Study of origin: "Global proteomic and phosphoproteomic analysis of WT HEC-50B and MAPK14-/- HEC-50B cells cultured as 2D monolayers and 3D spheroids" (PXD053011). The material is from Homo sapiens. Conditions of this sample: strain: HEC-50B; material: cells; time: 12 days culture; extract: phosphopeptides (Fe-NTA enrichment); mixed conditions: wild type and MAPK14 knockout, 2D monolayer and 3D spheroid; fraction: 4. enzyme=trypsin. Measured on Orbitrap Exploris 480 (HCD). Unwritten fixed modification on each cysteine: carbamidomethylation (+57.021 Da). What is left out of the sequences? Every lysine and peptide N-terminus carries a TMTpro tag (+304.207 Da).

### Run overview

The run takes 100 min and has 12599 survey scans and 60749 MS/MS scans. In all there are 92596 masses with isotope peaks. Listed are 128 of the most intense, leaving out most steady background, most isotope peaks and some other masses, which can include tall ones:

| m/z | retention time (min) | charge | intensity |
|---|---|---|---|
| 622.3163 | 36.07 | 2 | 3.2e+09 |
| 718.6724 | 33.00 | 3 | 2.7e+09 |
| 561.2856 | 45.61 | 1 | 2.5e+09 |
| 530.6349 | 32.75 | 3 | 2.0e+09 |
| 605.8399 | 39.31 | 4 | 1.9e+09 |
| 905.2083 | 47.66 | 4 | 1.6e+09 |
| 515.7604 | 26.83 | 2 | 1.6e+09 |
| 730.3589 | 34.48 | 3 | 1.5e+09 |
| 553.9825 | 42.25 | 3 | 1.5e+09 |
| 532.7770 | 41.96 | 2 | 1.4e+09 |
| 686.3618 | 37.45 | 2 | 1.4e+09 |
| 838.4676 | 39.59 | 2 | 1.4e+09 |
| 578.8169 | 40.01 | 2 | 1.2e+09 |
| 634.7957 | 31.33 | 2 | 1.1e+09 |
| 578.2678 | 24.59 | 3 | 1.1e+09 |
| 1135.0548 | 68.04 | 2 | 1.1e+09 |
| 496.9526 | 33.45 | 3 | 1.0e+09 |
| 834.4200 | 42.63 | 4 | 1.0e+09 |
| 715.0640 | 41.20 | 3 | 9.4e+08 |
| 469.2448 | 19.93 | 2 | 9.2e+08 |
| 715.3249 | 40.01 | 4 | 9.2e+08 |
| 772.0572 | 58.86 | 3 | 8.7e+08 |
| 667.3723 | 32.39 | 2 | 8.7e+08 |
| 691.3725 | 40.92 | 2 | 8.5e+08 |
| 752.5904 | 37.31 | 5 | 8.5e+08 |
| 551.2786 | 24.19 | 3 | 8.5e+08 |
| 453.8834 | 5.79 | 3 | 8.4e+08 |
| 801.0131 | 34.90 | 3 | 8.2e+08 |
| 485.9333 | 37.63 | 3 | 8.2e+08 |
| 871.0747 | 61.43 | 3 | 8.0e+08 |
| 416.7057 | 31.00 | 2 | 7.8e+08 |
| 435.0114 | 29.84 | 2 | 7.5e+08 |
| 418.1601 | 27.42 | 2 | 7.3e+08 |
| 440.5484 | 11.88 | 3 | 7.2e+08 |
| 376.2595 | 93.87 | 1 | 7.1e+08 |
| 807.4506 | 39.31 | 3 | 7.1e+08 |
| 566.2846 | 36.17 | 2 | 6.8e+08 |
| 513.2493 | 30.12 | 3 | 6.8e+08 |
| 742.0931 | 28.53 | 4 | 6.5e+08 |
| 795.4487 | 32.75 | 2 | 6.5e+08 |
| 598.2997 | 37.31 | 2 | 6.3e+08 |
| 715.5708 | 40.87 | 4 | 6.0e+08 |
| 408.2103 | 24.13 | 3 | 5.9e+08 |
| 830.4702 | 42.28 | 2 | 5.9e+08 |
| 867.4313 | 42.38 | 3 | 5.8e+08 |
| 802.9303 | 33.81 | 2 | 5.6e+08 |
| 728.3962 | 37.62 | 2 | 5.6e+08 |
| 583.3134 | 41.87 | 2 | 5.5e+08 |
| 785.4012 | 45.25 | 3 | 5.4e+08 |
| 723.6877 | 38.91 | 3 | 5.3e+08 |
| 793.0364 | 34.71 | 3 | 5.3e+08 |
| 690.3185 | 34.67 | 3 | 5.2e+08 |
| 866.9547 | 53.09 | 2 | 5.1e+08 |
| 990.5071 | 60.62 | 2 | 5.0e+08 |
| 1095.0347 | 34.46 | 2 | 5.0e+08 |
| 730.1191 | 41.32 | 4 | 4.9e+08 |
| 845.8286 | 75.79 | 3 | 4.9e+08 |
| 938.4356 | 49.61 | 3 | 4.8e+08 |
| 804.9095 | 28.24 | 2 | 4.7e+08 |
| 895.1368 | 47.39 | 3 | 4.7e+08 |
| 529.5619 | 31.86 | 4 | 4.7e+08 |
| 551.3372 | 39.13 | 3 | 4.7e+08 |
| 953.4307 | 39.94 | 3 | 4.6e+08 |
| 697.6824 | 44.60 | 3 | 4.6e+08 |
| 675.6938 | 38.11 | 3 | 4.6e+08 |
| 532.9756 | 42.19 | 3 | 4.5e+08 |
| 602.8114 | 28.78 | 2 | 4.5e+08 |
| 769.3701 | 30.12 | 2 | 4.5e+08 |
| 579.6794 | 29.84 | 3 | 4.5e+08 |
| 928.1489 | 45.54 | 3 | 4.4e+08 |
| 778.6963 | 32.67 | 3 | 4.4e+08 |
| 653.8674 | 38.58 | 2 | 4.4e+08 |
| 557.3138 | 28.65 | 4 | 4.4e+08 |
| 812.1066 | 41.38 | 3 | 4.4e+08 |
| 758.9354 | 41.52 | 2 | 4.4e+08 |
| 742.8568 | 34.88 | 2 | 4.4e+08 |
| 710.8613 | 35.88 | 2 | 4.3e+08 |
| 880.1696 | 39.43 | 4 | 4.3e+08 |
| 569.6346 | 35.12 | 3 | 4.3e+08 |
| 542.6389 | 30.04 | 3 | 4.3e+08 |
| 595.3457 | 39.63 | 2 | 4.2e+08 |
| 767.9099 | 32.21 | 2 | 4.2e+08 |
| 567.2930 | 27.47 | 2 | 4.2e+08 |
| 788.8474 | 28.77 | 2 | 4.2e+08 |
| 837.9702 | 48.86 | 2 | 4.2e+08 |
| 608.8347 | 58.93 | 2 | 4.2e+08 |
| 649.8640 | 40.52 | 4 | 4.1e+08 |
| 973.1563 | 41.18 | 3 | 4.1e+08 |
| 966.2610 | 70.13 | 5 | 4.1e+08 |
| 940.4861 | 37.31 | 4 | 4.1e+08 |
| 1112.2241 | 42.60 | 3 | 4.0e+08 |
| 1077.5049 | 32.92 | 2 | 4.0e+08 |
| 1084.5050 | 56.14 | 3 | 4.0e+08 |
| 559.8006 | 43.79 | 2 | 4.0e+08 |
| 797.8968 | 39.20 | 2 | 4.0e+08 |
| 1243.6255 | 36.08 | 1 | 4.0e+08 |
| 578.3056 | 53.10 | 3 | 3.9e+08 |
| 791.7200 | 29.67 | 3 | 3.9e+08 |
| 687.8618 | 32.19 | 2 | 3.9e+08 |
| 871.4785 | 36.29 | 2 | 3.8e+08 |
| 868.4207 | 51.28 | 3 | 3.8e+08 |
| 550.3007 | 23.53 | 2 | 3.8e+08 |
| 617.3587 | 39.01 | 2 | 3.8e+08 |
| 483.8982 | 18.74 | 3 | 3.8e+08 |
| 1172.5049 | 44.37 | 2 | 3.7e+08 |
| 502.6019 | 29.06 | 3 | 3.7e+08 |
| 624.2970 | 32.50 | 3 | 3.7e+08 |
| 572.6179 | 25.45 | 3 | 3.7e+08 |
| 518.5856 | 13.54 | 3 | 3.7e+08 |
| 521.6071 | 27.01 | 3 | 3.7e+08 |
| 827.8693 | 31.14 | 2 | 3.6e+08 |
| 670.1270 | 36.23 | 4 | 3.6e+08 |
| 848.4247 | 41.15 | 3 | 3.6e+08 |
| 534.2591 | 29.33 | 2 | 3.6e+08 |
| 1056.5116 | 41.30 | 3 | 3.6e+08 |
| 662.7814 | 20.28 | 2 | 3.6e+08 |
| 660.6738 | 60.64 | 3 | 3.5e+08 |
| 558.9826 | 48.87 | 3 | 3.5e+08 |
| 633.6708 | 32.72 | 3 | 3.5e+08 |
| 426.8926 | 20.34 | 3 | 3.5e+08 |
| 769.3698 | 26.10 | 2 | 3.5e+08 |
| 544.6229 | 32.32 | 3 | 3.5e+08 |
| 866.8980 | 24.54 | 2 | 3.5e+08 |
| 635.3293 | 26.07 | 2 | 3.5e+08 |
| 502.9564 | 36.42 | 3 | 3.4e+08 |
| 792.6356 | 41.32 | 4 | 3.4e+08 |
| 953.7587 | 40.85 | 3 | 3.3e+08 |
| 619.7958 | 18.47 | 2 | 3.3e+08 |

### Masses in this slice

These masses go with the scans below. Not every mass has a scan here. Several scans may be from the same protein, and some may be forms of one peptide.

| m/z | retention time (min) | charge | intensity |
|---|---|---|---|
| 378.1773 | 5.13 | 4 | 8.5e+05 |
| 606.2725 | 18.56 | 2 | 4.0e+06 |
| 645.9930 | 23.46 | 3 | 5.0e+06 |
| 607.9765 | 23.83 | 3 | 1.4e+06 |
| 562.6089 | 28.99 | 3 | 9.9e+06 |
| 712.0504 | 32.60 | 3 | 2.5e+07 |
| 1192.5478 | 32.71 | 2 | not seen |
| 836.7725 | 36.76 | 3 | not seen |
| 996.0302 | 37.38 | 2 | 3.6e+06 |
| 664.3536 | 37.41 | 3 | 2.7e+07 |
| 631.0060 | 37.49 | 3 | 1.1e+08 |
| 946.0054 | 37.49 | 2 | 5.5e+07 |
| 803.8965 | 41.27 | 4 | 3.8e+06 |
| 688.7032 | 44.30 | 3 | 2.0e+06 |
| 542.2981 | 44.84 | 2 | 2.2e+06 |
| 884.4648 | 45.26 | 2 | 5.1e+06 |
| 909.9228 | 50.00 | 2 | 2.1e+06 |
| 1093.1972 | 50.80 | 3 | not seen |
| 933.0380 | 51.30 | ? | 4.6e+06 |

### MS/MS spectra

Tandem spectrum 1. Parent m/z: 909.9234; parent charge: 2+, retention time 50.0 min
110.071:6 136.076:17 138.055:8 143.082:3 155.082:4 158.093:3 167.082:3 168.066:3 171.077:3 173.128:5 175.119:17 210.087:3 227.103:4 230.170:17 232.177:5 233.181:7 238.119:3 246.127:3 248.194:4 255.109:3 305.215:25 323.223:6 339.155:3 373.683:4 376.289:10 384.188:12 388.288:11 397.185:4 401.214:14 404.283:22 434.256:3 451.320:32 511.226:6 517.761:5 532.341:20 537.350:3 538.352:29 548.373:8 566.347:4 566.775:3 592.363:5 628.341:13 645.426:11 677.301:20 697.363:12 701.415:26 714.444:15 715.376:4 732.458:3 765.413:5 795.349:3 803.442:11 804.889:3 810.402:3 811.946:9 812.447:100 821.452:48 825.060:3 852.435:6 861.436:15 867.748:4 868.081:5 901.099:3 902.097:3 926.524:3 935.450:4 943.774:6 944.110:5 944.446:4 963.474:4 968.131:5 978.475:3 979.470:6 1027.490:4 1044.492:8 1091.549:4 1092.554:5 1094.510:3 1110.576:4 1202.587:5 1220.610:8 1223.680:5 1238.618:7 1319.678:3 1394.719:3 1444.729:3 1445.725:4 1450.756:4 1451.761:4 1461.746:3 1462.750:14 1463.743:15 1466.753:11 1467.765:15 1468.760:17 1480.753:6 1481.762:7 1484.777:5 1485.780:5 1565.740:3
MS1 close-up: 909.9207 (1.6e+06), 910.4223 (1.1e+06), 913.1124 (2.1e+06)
Peptide candidates:
#1 VQIS[Phospho]PDS[Phospho]GGLPER [confident, 99%]
Protein: Far upstream element-binding protein 2 (KHSRP, Q92945)
Labelled peaks: y1-NH3 (158.093), y1 (175.119), tag ion (305.215), a1 (376.289), y3-NH3 (384.188), y3 (401.214), b1 (404.283), b2 (532.341), y6 (628.341), b3 (645.426), y7-H3PO4 (697.363), b4-H3PO4 (714.444), b6-H3PO4 (926.524)

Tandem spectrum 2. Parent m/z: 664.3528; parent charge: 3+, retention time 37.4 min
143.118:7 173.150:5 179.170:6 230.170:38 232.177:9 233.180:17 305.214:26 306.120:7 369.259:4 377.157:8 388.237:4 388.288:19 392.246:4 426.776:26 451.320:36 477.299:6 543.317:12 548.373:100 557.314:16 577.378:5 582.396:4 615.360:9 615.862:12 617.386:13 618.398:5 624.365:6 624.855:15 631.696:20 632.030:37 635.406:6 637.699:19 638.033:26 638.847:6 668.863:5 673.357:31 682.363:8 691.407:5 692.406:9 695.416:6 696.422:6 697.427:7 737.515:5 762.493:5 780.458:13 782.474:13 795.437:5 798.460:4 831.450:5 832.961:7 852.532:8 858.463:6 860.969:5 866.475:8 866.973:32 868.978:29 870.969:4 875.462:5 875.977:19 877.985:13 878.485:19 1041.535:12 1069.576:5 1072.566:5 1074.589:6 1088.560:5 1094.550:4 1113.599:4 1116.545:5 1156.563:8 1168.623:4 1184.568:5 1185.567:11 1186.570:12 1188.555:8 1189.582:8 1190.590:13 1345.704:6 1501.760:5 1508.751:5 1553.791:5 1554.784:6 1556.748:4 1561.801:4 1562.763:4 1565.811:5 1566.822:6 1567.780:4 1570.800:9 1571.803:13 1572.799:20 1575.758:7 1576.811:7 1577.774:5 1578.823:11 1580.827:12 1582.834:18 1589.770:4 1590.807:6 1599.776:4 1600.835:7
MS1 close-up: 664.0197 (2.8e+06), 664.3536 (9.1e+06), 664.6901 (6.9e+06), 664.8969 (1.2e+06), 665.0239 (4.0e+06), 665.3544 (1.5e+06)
Peptide candidates:
#1 KDTCYS[Phospho]PK [confident, 99%]
Protein: CD2-associated protein (CD2AP, Q9Y5K6)
Labelled peaks: tag ion (305.214), b1²⁺ (369.259), b2²⁺ (426.776), y1 (451.320), b3²⁺ (477.299), y2 (548.373), b4²⁺ (557.314), precursor-H3PO4³⁺ (631.696), precursor-H3PO4³⁺ 13C (632.030), b5²⁺ (638.847), b6-H3PO4²⁺ (673.357), b1 (737.515), y4-H3PO4 (780.458), y6-H3PO4 (1041.535), y7-H3PO4 (1156.563), b6-H3PO4 (1345.704)

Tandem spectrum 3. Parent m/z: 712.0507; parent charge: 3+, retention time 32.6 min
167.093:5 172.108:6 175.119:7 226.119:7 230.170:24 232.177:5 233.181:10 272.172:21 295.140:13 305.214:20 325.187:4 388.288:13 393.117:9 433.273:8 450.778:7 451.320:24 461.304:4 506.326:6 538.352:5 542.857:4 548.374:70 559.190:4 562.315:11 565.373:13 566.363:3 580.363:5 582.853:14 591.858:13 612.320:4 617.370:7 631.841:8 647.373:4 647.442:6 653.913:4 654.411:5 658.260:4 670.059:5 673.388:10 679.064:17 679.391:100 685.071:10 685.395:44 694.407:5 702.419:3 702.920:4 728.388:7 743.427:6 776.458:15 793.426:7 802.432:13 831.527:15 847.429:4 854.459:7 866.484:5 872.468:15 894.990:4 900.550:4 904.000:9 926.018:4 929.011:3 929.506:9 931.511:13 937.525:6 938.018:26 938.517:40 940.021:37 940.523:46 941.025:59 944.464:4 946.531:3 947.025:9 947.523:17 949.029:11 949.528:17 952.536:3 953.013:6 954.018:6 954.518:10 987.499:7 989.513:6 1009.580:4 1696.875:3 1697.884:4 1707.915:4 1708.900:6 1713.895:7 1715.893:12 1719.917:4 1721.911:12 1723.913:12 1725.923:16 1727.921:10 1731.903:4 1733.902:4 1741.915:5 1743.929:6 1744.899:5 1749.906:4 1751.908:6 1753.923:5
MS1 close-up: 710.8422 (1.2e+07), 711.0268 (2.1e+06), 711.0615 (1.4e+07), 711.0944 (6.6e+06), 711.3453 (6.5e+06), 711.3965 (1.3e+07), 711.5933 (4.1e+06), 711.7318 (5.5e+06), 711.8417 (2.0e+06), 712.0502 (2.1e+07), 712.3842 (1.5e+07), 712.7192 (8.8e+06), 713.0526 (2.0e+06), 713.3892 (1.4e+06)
Peptide candidates:
#1 S[Phospho]RSKDEYEK [likely, 65%]
#2 SRS[Phospho]KDEYEK [unlikely, 30%]
Protein: Serine/arginine-rich splicing factor 6 (SRSF6, Q13247)
Labelled peaks, assuming the first: tag ion (305.214), y1 (451.320), y2 (580.363), b5-H3PO4²⁺ (582.853), b3-H3PO4 (617.370), b5²⁺ (631.841), b6-H3PO4²⁺ (647.373), precursor-H3PO4³⁺ (679.391), y3 (743.427), b8-H3PO4²⁺ (793.426), y4-H2O (854.459), y4 (872.468), y5 (987.499)

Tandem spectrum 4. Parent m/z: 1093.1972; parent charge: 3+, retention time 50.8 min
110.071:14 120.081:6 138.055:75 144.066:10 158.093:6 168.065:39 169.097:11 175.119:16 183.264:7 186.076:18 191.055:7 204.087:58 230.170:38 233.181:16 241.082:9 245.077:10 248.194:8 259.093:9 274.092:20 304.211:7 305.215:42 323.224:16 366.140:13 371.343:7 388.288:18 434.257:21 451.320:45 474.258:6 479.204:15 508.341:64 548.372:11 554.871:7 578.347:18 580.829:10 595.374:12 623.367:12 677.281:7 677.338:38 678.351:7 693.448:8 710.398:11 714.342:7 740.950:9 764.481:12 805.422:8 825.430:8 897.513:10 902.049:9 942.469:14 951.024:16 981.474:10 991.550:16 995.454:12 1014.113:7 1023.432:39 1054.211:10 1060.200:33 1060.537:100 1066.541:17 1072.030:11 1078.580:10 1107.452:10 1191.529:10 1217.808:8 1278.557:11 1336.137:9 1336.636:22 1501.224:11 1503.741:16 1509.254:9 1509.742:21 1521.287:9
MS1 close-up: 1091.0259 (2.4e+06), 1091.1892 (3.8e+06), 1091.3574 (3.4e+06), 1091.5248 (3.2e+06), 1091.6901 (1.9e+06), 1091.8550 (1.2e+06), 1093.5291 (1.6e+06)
Peptide candidates:
#1 EQDCGEPASPAASISRLS[Phospho]GEQVDGK picked at isotope +1 [unlikely, 30%]
#2 EQDCGEPASPAAS[Phospho]ISRLSGEQVDGK picked at isotope +1 [unlikely, 30%]
#3 EQDCGEPASPAASIS[Phospho]RLSGEQVDGK picked at isotope +1 [unlikely, 25%]
Protein: Frizzled-6 (FZD6, O60353)
Labelled peaks, assuming the first: tag ion (305.215), b1 (434.257), y1 (451.320), y2 (508.341), y3 (623.367), b3 (677.338), y16-H3PO4²⁺ (951.024), b6 (1023.432), precursor-H3PO4³⁺ (1060.200), precursor-H3PO4³⁺ 13C (1060.537), b18-H3PO4²⁺ (1072.030), y19-H3PO4²⁺ (1078.580), b8 (1191.529), b9 (1278.557), b23-H3PO4²⁺ (1336.137), b23-H3PO4²⁺ 13C (1336.636)

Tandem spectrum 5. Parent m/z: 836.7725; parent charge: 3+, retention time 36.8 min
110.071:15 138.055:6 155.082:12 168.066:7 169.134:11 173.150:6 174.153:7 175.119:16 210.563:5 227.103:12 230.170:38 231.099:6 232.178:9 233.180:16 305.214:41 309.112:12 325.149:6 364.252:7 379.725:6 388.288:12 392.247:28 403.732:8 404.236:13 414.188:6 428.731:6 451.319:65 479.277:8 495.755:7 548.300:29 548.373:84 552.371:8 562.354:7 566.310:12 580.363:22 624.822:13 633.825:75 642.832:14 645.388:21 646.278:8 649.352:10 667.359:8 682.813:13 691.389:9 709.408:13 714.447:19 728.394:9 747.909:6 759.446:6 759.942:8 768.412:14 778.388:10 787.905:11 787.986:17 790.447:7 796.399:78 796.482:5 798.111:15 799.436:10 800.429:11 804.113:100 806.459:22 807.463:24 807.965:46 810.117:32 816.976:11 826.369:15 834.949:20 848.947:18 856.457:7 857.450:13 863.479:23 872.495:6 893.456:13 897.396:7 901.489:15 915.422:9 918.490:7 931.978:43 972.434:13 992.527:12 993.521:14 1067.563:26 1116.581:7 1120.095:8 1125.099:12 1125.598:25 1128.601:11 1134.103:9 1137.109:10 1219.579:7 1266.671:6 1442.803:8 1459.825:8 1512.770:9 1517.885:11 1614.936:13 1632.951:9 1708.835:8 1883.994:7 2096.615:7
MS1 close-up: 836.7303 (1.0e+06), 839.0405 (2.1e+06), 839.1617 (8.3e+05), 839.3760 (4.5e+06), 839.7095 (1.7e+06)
Peptide candidates:
#1 SSSTEPPPPVRQEPS[Phospho]PK [confident, 99%]
Protein: Cleavage and polyadenylation specificity factor subunit 7 (CPSF7, Q8N684)
Labelled peaks: tag ion (305.214), a1 (364.252), b1 (392.247), y1 (451.319), b2 (479.277), b3-H2O (548.300), y2 (548.373), b3 (566.310), b4-H2O (649.352), b4 (667.359), y4-H3PO4 (714.447), y11-H3PO4²⁺ (759.446), y11-H3PO4²⁺ 13C (759.942), b5-H2O (778.388), b5 (796.399), precursor-H3PO4³⁺ (804.113), y12-H3PO4²⁺ (807.965), b13²⁺ (848.947), y13-H3PO4²⁺ (872.495), b6 (893.456), b15-H3PO4²⁺ (931.978), y11-H3PO4 (1517.885), y12-H3PO4 (1614.936)

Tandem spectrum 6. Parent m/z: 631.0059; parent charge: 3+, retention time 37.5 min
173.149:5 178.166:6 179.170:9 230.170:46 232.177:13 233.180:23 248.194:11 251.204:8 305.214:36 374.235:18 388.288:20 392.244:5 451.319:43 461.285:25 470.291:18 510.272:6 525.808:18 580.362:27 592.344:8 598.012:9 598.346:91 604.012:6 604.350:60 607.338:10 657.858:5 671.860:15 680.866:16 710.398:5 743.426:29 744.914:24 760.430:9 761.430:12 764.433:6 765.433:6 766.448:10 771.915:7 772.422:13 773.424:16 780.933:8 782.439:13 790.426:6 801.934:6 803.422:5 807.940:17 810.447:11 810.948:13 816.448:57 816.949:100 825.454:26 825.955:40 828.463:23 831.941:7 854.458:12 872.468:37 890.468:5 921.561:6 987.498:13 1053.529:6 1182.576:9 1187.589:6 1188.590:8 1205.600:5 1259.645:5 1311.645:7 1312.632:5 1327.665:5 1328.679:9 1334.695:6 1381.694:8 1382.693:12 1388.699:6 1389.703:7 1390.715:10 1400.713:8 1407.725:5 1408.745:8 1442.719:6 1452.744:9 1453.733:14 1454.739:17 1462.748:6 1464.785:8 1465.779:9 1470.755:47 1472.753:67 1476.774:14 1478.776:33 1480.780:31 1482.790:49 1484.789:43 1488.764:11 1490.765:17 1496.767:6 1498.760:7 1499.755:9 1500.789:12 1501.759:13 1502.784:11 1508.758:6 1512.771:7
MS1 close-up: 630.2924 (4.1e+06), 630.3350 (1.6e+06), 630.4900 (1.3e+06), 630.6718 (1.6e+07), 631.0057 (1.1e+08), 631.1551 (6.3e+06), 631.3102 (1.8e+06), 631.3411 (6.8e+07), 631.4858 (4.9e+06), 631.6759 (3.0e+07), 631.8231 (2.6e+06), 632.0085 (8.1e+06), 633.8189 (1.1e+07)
Peptide candidates:
#1 S[Phospho]KDEYEK [confident, 99%]
Protein: Serine/arginine-rich splicing factor 6 (SRSF6, Q13247)
Labelled peaks: tag ion (305.214), y1 (451.319), b3-H3PO4²⁺ (461.285), b3²⁺ (510.272), b4-H3PO4²⁺ (525.808), y2 (580.362), precursor-H3PO4³⁺ (598.346), b5-H3PO4²⁺ (607.338), b6-H3PO4²⁺ (671.860), y6²⁺ (710.398), y3 (743.426), y4-H2O (854.458), y4 (872.468), b3-H3PO4 (921.561), y5 (987.498), b5 (1311.645)

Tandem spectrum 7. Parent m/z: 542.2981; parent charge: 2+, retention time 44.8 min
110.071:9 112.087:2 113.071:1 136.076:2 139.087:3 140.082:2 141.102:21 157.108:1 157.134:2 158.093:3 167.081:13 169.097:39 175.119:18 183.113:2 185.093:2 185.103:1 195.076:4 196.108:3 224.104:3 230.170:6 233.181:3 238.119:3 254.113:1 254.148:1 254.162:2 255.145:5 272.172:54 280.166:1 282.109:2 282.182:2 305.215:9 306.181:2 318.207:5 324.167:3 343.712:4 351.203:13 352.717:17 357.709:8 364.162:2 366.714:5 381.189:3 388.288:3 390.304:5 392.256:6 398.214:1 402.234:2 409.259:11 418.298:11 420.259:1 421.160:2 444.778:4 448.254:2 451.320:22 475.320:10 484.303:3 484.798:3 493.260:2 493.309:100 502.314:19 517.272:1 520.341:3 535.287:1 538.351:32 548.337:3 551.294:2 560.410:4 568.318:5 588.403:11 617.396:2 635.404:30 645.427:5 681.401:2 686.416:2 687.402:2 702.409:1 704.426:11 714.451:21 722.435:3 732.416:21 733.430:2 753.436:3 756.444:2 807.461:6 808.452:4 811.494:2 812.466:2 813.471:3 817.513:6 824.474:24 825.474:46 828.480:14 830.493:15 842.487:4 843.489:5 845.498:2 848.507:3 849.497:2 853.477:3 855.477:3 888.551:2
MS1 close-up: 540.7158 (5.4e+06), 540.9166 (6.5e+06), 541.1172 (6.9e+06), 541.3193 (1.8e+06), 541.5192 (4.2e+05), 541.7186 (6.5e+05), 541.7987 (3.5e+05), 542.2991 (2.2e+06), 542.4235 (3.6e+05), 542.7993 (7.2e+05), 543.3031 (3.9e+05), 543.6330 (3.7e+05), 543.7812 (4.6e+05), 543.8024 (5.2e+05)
Peptide candidates:
#1 AVLGS[Phospho]PR [confident, 99%]
Protein: Brevican core protein (BCAN, Q96GW7)
Labelled peaks: immonium R-NH3 (112.087), y1-H2O (157.108), y1-NH3 (158.093), y1 (175.119), y2-H2O (254.162), y2-NH3 (255.145), y2 (272.172), tag ion (305.215), y4-H3PO4 (398.214), y3-H2O (421.160), b2 (475.320), precursor-H3PO4²⁺ (493.309), a3 (560.410), b3 (588.403), b4 (645.427), b5-H3PO4 (714.451), b6-H3PO4 (811.494)

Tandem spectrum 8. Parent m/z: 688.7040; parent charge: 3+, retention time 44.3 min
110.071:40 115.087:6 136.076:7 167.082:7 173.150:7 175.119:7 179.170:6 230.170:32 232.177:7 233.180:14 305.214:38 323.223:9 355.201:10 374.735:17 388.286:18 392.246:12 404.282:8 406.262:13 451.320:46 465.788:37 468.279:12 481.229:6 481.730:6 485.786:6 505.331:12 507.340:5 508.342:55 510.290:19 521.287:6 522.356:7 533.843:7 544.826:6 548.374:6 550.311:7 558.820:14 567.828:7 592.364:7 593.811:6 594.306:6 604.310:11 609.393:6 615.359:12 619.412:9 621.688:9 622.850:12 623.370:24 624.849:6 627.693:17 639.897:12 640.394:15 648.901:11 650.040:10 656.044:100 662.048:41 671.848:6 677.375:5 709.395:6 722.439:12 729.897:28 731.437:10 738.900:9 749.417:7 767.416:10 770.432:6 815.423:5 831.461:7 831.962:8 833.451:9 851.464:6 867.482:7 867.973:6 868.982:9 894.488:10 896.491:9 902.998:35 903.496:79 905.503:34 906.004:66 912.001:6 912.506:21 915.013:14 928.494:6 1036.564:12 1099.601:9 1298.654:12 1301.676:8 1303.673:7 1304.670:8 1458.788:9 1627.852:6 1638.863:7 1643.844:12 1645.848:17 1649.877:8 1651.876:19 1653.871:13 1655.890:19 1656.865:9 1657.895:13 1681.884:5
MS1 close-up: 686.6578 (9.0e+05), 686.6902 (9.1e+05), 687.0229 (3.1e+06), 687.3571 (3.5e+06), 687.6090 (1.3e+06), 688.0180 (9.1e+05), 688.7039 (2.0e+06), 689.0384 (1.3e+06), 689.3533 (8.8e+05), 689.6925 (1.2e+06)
Peptide candidates:
#1 SISRLS[Phospho]GEQVDGK [confident, 99%]
Protein: Frizzled-6 (FZD6, O60353)
Labelled peaks: tag ion (305.214), b4²⁺ (374.735), b1 (392.246), y1 (451.320), b6-H3PO4²⁺ (465.788), b2 (505.331), y2 (508.342), b8-H3PO4²⁺ (558.820), b3 (592.364), b9-H3PO4²⁺ (622.850), y3 (623.370), precursor-H3PO4³⁺ (656.044), y4 (722.439), b11-H3PO4²⁺ (729.897), b4-NH3 (731.437), y7 (1036.564), b11-H3PO4 (1458.788)

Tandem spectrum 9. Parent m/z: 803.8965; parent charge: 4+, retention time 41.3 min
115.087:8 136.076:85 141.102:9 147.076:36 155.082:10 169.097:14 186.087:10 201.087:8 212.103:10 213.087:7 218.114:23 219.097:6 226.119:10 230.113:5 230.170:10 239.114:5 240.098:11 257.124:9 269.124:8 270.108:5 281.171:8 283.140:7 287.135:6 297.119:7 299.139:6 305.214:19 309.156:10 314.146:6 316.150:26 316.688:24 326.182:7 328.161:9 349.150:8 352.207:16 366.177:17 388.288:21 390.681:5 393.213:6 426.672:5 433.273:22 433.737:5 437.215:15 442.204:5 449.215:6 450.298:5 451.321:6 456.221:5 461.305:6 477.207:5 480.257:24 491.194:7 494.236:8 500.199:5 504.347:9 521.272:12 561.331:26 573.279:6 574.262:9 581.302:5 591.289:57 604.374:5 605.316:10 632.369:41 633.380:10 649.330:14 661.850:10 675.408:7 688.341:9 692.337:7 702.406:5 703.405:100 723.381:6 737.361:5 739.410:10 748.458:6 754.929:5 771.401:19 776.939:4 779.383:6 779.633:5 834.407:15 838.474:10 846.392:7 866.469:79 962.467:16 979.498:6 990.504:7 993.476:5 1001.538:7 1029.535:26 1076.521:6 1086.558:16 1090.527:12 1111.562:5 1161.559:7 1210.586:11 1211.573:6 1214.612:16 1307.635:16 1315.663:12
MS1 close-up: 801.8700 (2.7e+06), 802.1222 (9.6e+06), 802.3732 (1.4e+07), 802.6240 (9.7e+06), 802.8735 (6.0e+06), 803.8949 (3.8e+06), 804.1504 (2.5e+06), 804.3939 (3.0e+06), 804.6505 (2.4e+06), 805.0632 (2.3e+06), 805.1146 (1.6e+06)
Peptide candidates:
#1 QQAAYYGQTPGPGGPQPPPTQQGQQQAQ [probable, 90%]
Protein: Far upstream element-binding protein 2 (KHSRP, Q92945)
Labelled peaks: immonium Y (136.076), y1 (147.076), y2-NH3 (201.087), GPG internal (212.103), y2 (218.114), GPGG internal (269.124), GPQ internal (283.140), GQT internal (287.135), tag ion (305.214), PGPG internal (309.156), QQG internal (314.146), y3-H2O (328.161), YGQ internal (349.150), PGPGG internal (366.177), PPPT internal (393.213), b1 (433.273), PGGPQ internal (437.215), QQGQ internal (442.204), y4-H2O (456.221), PPPTQ internal (521.272), b2 (561.331), a3 (604.374), b3 (632.369), PPPTQQ internal (649.330), a4 (675.408), b4 (703.405), a5 (838.474), b5 (866.469), a6 (1001.538), b6 (1029.535), b7 (1086.558), y11 (1210.586), b8 (1214.612), y12 (1307.635), b9 (1315.663)

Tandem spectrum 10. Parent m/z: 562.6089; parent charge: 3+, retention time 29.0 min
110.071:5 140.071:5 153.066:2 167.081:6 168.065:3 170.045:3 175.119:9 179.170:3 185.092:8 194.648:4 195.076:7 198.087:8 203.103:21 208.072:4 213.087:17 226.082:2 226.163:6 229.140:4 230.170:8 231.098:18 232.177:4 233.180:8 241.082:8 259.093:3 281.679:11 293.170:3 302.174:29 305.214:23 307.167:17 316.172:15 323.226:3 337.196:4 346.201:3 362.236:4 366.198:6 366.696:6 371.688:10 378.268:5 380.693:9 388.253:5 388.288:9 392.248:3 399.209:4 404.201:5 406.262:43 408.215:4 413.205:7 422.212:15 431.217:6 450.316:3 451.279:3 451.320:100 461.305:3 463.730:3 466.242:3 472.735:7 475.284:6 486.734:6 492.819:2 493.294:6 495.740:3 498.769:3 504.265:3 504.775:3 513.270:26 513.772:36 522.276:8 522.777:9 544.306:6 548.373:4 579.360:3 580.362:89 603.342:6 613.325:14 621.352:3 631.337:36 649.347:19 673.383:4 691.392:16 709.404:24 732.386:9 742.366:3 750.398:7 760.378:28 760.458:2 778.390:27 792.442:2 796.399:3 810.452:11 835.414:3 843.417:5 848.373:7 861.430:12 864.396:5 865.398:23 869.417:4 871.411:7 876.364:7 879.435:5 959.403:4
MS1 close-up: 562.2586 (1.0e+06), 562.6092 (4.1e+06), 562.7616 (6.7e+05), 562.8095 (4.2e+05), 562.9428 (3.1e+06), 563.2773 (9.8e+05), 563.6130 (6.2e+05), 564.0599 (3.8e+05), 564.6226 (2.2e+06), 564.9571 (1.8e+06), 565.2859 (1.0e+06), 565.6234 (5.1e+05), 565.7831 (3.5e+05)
Peptide candidates:
#1 TSS[Phospho]SETEEK [possible, 60%]
#2 TSSS[Phospho]ETEEK [unlikely, 35%]
Protein: CD2-associated protein (CD2AP, Q9Y5K6)
Labelled peaks, assuming the first: ET-CO internal (203.103), ET-H2O internal (213.087), y1²⁺ (226.163), ET internal (231.098), EE-H2O internal (241.082), EE internal (259.093), y2-H2O²⁺ (281.679), tag ion (305.214), y3-H2O²⁺ (346.201), a1 (378.268), b1 (406.262), y1 (451.320), b2-H2O (475.284), b2 (493.294), y6²⁺ (513.772), y2 (580.362), b4-H3PO4 (649.347), y3-H2O (691.392), y3 (709.404), b5-H3PO4 (778.390), y4-H2O (792.442), y4 (810.452), a5 (848.373), b5 (876.364), b6-H3PO4 (879.435), b6-H2O (959.403)

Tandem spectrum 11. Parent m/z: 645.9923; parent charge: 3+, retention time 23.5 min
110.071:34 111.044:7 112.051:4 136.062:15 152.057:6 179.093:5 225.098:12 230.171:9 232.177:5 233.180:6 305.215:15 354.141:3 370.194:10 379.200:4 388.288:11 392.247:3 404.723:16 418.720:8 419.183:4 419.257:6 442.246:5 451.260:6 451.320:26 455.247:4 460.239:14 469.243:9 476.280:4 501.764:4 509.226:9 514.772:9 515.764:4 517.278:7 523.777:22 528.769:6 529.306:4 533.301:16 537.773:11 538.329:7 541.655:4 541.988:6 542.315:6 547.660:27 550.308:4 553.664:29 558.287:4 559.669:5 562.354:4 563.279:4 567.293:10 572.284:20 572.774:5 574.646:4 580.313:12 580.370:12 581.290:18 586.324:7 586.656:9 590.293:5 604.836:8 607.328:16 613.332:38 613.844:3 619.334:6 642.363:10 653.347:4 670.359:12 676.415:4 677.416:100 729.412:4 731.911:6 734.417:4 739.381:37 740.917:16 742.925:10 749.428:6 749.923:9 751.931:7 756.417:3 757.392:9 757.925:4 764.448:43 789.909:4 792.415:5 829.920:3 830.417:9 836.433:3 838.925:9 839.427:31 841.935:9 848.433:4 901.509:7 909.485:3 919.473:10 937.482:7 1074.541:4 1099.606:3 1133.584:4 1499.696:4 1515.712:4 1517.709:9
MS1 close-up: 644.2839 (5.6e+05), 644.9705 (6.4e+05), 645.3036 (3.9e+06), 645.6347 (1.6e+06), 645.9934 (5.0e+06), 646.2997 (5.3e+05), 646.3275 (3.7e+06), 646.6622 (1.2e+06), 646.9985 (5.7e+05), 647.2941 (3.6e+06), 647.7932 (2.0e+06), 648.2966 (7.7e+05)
Peptide candidates:
#1 NGGHS[Phospho]PTHSPEK [confident, 99%]
Protein: CD2-associated protein (CD2AP, Q9Y5K6)
Labelled peaks: immonium H (110.071), HS internal (225.098), tag ion (305.215), b5-H3PO4²⁺ (370.194), b6-H3PO4²⁺ (418.720), b5²⁺ (419.183), b1 (419.257), y5²⁺ (451.260), y1 (451.320), b7-H3PO4²⁺ (469.243), b2 (476.280), b7-H2O²⁺ (509.226), b3 (533.301), b8-H3PO4²⁺ (537.773), y7²⁺ (550.308), y2-H2O (562.354), b9-H3PO4²⁺ (581.290), precursor-H3PO4³⁺ (613.332), a4 (642.363), y9-H3PO4²⁺ (653.347), b4 (670.359), y3 (677.416), b5-H3PO4 (739.381), y4 (764.448), b6-H3PO4 (836.433), y5 (901.509), b7-H3PO4 (937.482), b8-H3PO4 (1074.541), y7 (1099.606), y11-H2O (1499.696), y11 (1517.709)

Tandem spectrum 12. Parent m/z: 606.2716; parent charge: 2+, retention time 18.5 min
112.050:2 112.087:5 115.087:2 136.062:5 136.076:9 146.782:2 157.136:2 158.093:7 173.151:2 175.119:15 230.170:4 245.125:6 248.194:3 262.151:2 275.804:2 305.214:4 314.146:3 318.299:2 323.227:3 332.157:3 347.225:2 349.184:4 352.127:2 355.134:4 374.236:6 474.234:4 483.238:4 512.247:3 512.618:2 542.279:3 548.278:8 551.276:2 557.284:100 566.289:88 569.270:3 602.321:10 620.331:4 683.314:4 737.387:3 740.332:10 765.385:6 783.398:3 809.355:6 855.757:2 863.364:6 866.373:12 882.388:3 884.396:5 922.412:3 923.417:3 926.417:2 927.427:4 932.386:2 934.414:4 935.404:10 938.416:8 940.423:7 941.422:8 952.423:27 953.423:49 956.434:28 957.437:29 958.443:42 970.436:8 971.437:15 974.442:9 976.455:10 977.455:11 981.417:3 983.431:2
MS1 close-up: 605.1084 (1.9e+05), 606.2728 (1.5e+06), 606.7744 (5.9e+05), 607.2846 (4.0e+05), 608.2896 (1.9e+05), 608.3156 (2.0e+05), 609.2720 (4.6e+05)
Peptide candidates:
#1 S[Phospho]GGGGYSSR [confident, 99%]
Protein: Serine/arginine-rich splicing factor 6 (SRSF6, Q13247)
Labelled peaks: immonium R-NH3 (112.087), immonium Y (136.076), y1-NH3 (158.093), y1 (175.119), y2-NH3 (245.125), y2 (262.151), tag ion (305.214), y3-NH3 (332.157), y3 (349.184), y4 (512.247), precursor-H3PO4²⁺ (557.284), y5 (569.270), b5-H3PO4 (602.321), y7 (683.314), y8 (740.332), b6-H3PO4 (765.385), b6 (863.364), b7-H2O (932.386)

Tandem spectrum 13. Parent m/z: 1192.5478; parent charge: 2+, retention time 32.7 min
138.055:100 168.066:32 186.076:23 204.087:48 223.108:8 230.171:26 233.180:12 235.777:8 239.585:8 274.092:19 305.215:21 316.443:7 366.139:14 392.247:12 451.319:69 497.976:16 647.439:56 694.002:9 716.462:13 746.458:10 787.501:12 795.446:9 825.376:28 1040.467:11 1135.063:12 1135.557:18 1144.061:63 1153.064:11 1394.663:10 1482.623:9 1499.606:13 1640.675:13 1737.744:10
Peptide candidates:
#1 SCGTDSQSENEAS[Phospho]PVK [probable, 90%]
Protein: AN1-type zinc finger protein 3 (ZFAND3, Q9H8U3)
Labelled peaks: tag ion (305.215), b1 (392.247), y1 (451.319), y3 (647.439), y4-H3PO4 (716.462), y5-H3PO4 (787.501), b5 (825.376), b7 (1040.467), b11 (1499.606)

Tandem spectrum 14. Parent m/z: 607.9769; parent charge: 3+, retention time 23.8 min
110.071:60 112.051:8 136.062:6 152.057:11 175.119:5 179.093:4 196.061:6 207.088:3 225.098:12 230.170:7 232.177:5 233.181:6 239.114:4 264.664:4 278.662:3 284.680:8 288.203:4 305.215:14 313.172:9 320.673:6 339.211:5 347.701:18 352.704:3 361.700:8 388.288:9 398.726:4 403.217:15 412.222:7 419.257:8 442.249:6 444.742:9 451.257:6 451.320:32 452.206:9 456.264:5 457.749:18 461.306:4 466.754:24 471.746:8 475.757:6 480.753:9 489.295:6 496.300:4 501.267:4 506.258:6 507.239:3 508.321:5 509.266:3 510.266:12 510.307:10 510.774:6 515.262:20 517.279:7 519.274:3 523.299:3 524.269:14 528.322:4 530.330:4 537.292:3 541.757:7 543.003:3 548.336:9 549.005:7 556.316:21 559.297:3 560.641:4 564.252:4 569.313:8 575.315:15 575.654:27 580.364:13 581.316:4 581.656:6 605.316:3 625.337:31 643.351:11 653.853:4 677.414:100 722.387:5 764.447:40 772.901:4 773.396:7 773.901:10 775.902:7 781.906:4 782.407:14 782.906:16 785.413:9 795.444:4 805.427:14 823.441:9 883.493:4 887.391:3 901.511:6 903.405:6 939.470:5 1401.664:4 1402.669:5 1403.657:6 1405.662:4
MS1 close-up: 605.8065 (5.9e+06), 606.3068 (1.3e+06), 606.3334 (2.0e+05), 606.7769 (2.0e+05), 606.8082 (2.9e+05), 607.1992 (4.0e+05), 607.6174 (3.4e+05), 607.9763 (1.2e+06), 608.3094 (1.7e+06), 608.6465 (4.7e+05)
Relative to scan 11, the neutral mass is about 114.05 Da lighter. The peaks in common include scan 11's y1, y3, y4, y5 and y5²⁺. Shifted by that mass: that scan's b3 to 419.257 (b2 here), b4 to 556.316 (b3 here), y11 to 1403.657 (y9 here).
Peptide candidates:
#1 GGHS[Phospho]PTHSPEK [confident, 99%]
Protein: CD2-associated protein (CD2AP, Q9Y5K6)
Labelled peaks: immonium H (110.071), HS-H2O internal (207.088), HS internal (225.098), TH internal (239.114), b3²⁺ (278.662), tag ion (305.215), b4-H3PO4²⁺ (313.172), y3²⁺ (339.211), b5-H3PO4²⁺ (361.700), b6-H3PO4²⁺ (412.222), b2 (419.257), y5-H2O²⁺ (442.249), y5²⁺ (451.257), y1 (451.320), b6-H2O²⁺ (452.206), b7-H3PO4²⁺ (480.753), b8-H3PO4²⁺ (524.269), a3 (528.322), b3 (556.316), b8-H2O²⁺ (564.252), precursor-H3PO4³⁺ (575.315), precursor-H3PO4³⁺ 13C (575.654), y2 (580.364), b4-H3PO4 (625.337), y3 (677.414), b5-H3PO4 (722.387), y4 (764.447), b6-H3PO4 (823.441), y5-H2O (883.493), y5 (901.511), b6-H2O (903.405), y9 (1403.657)

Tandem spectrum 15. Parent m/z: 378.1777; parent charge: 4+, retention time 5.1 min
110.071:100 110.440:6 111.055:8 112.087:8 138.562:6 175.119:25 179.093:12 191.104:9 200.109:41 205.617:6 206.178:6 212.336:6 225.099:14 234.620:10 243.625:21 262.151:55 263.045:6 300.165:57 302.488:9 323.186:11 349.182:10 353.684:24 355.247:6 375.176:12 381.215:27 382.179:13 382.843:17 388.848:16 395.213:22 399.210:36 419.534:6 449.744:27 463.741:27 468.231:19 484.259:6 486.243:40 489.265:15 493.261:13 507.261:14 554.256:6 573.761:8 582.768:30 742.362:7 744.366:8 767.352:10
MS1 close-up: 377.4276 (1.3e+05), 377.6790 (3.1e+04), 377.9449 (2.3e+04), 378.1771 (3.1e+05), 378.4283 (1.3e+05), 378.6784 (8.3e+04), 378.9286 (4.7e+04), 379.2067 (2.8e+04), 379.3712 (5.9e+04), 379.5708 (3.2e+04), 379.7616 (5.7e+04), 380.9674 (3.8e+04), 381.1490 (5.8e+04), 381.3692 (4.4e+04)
Peptide candidates:
#1 S[Phospho]DRGSHSHSR [probable, 85%]
#2 SDRGS[Phospho]HSHSR [unlikely, 15%]
Protein: Serine/arginine-rich splicing factor 6 (SRSF6, Q13247)
Labelled peaks, assuming the first: immonium H (110.071), immonium R-NH3 (112.087), y1 (175.119), y3-H2O²⁺ (191.104), y3²⁺ (200.109), SH internal (225.099), y4-H2O²⁺ (234.620), y4²⁺ (243.625), y2 (262.151), b3-H3PO4²⁺ (323.186), precursor-H3PO4⁴⁺ (353.684), y7-H2O²⁺ (375.176), y3-NH3 (382.179), b5-H3PO4²⁺ (395.213), y3 (399.210), b6-H3PO4²⁺ (463.741), y4-H2O (468.231), y4 (486.243), b2-H3PO4 (489.265), b7-H3PO4²⁺ (507.261), y7 (767.352)

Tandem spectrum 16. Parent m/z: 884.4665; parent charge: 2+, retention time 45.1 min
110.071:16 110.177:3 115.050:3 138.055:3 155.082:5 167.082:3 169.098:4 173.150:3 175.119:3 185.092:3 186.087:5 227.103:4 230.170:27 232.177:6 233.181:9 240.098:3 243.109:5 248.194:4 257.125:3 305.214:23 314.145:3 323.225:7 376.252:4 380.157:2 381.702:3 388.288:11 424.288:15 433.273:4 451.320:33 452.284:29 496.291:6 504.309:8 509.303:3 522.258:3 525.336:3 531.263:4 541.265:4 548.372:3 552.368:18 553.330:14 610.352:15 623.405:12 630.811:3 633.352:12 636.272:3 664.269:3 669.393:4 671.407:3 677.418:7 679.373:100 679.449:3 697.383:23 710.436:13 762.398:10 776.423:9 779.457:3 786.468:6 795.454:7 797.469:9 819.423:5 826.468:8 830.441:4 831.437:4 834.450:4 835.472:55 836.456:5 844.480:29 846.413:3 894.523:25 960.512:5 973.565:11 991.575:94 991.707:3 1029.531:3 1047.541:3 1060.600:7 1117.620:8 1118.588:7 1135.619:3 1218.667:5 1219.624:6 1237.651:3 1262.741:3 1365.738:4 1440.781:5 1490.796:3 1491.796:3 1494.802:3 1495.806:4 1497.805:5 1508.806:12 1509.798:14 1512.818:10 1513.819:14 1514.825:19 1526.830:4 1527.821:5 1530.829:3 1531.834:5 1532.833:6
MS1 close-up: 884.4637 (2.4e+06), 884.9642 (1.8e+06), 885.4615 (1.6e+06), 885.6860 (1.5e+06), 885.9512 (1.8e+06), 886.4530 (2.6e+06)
Peptide candidates:
#1 FTGS[Phospho]PPSSATK [confident, 99%]
Protein: TBC1 domain family member 5 (TBC1D5, Q92609)
Labelled peaks: PS-H2O internal (167.082), PS internal (185.092), tag ion (305.214), a1 (424.288), y1 (451.320), b1 (452.284), y7²⁺ (496.291), a2 (525.336), PPSSAT internal (541.265), y2 (552.368), b2 (553.330), b3 (610.352), y3 (623.405), b4-H3PO4 (679.373), y4 (710.436), b5-H3PO4 (776.423), y5-H2O (779.457), y5 (797.469), precursor-H3PO4²⁺ (835.472), y6 (894.523), b7-H3PO4 (960.512), y7-H2O (973.565), y7 (991.575), b8-H3PO4 (1047.541), y8-H3PO4 (1060.600), y9-H3PO4 (1117.620), b9-H3PO4 (1118.588), y10-H3PO4 (1218.667), b10-H3PO4 (1219.624)

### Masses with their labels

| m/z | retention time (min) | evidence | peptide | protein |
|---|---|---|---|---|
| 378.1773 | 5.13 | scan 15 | S[Phospho]DRGSHSHSR (site uncertain) | SRSF6 |
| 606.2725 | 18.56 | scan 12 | S[Phospho]GGGGYSSR | SRSF6 |
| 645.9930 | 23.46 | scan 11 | NGGHS[Phospho]PTHSPEK | CD2AP |
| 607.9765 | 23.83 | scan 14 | GGHS[Phospho]PTHSPEK | CD2AP |
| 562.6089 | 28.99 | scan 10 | TSS[Phospho]SETEEK (site uncertain) | CD2AP |
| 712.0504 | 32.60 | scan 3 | S[Phospho]RSKDEYEK (site uncertain) | SRSF6 |
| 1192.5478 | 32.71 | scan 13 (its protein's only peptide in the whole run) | SCGTDSQSENEAS[Phospho]PVK | ZFAND3 (rests on one peptide) |
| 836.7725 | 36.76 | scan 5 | SSSTEPPPPVRQEPS[Phospho]PK | CPSF7 |
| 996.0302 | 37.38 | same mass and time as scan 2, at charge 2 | KDTCYS[Phospho]PK | CD2AP |
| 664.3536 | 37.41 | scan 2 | KDTCYS[Phospho]PK | CD2AP |
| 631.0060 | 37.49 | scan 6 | S[Phospho]KDEYEK | SRSF6 |
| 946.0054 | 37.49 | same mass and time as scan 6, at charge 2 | S[Phospho]KDEYEK | SRSF6 |
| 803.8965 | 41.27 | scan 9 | QQAAYYGQTPGPGGPQPPPTQQGQQQAQ | KHSRP |
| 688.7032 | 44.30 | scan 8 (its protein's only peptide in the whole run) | SISRLS[Phospho]GEQVDGK | FZD6 (rests on one peptide) |
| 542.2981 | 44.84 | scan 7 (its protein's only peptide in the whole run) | AVLGS[Phospho]PR | BCAN (rests on one peptide) |
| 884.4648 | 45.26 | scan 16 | FTGS[Phospho]PPSSATK | TBC1D5 |
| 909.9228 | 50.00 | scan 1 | VQIS[Phospho]PDS[Phospho]GGLPER | KHSRP |
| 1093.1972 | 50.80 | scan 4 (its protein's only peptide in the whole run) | EQDCGEPASPAASISRLS[Phospho]GEQVDGK picked at isotope +1 (site uncertain) | FZD6 (rests on one peptide) |
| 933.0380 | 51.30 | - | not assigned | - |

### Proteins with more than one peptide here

- Scans 1 and 9: 2 peptides of Far upstream element-binding protein 2 (KHSRP, Q92945). These scans cover residues 178-190 and 684-711 of its 711 residues.
- Scans 2, 10, 11 and 14: 4 peptides of CD2-associated protein (CD2AP, Q9Y5K6). These scans cover residues 231-239, 506-517 and 537-544 of its 639 residues.
- Scans 3, 6, 12 and 15: 4 peptides of Serine/arginine-rich splicing factor 6 (SRSF6, Q13247). These scans cover residues 86-94 and 253-271 of its 344 residues.
- Scans 4 and 8: 2 peptides of Frizzled-6 (FZD6, O60353). These scans cover residues 612-636 of its 706 residues.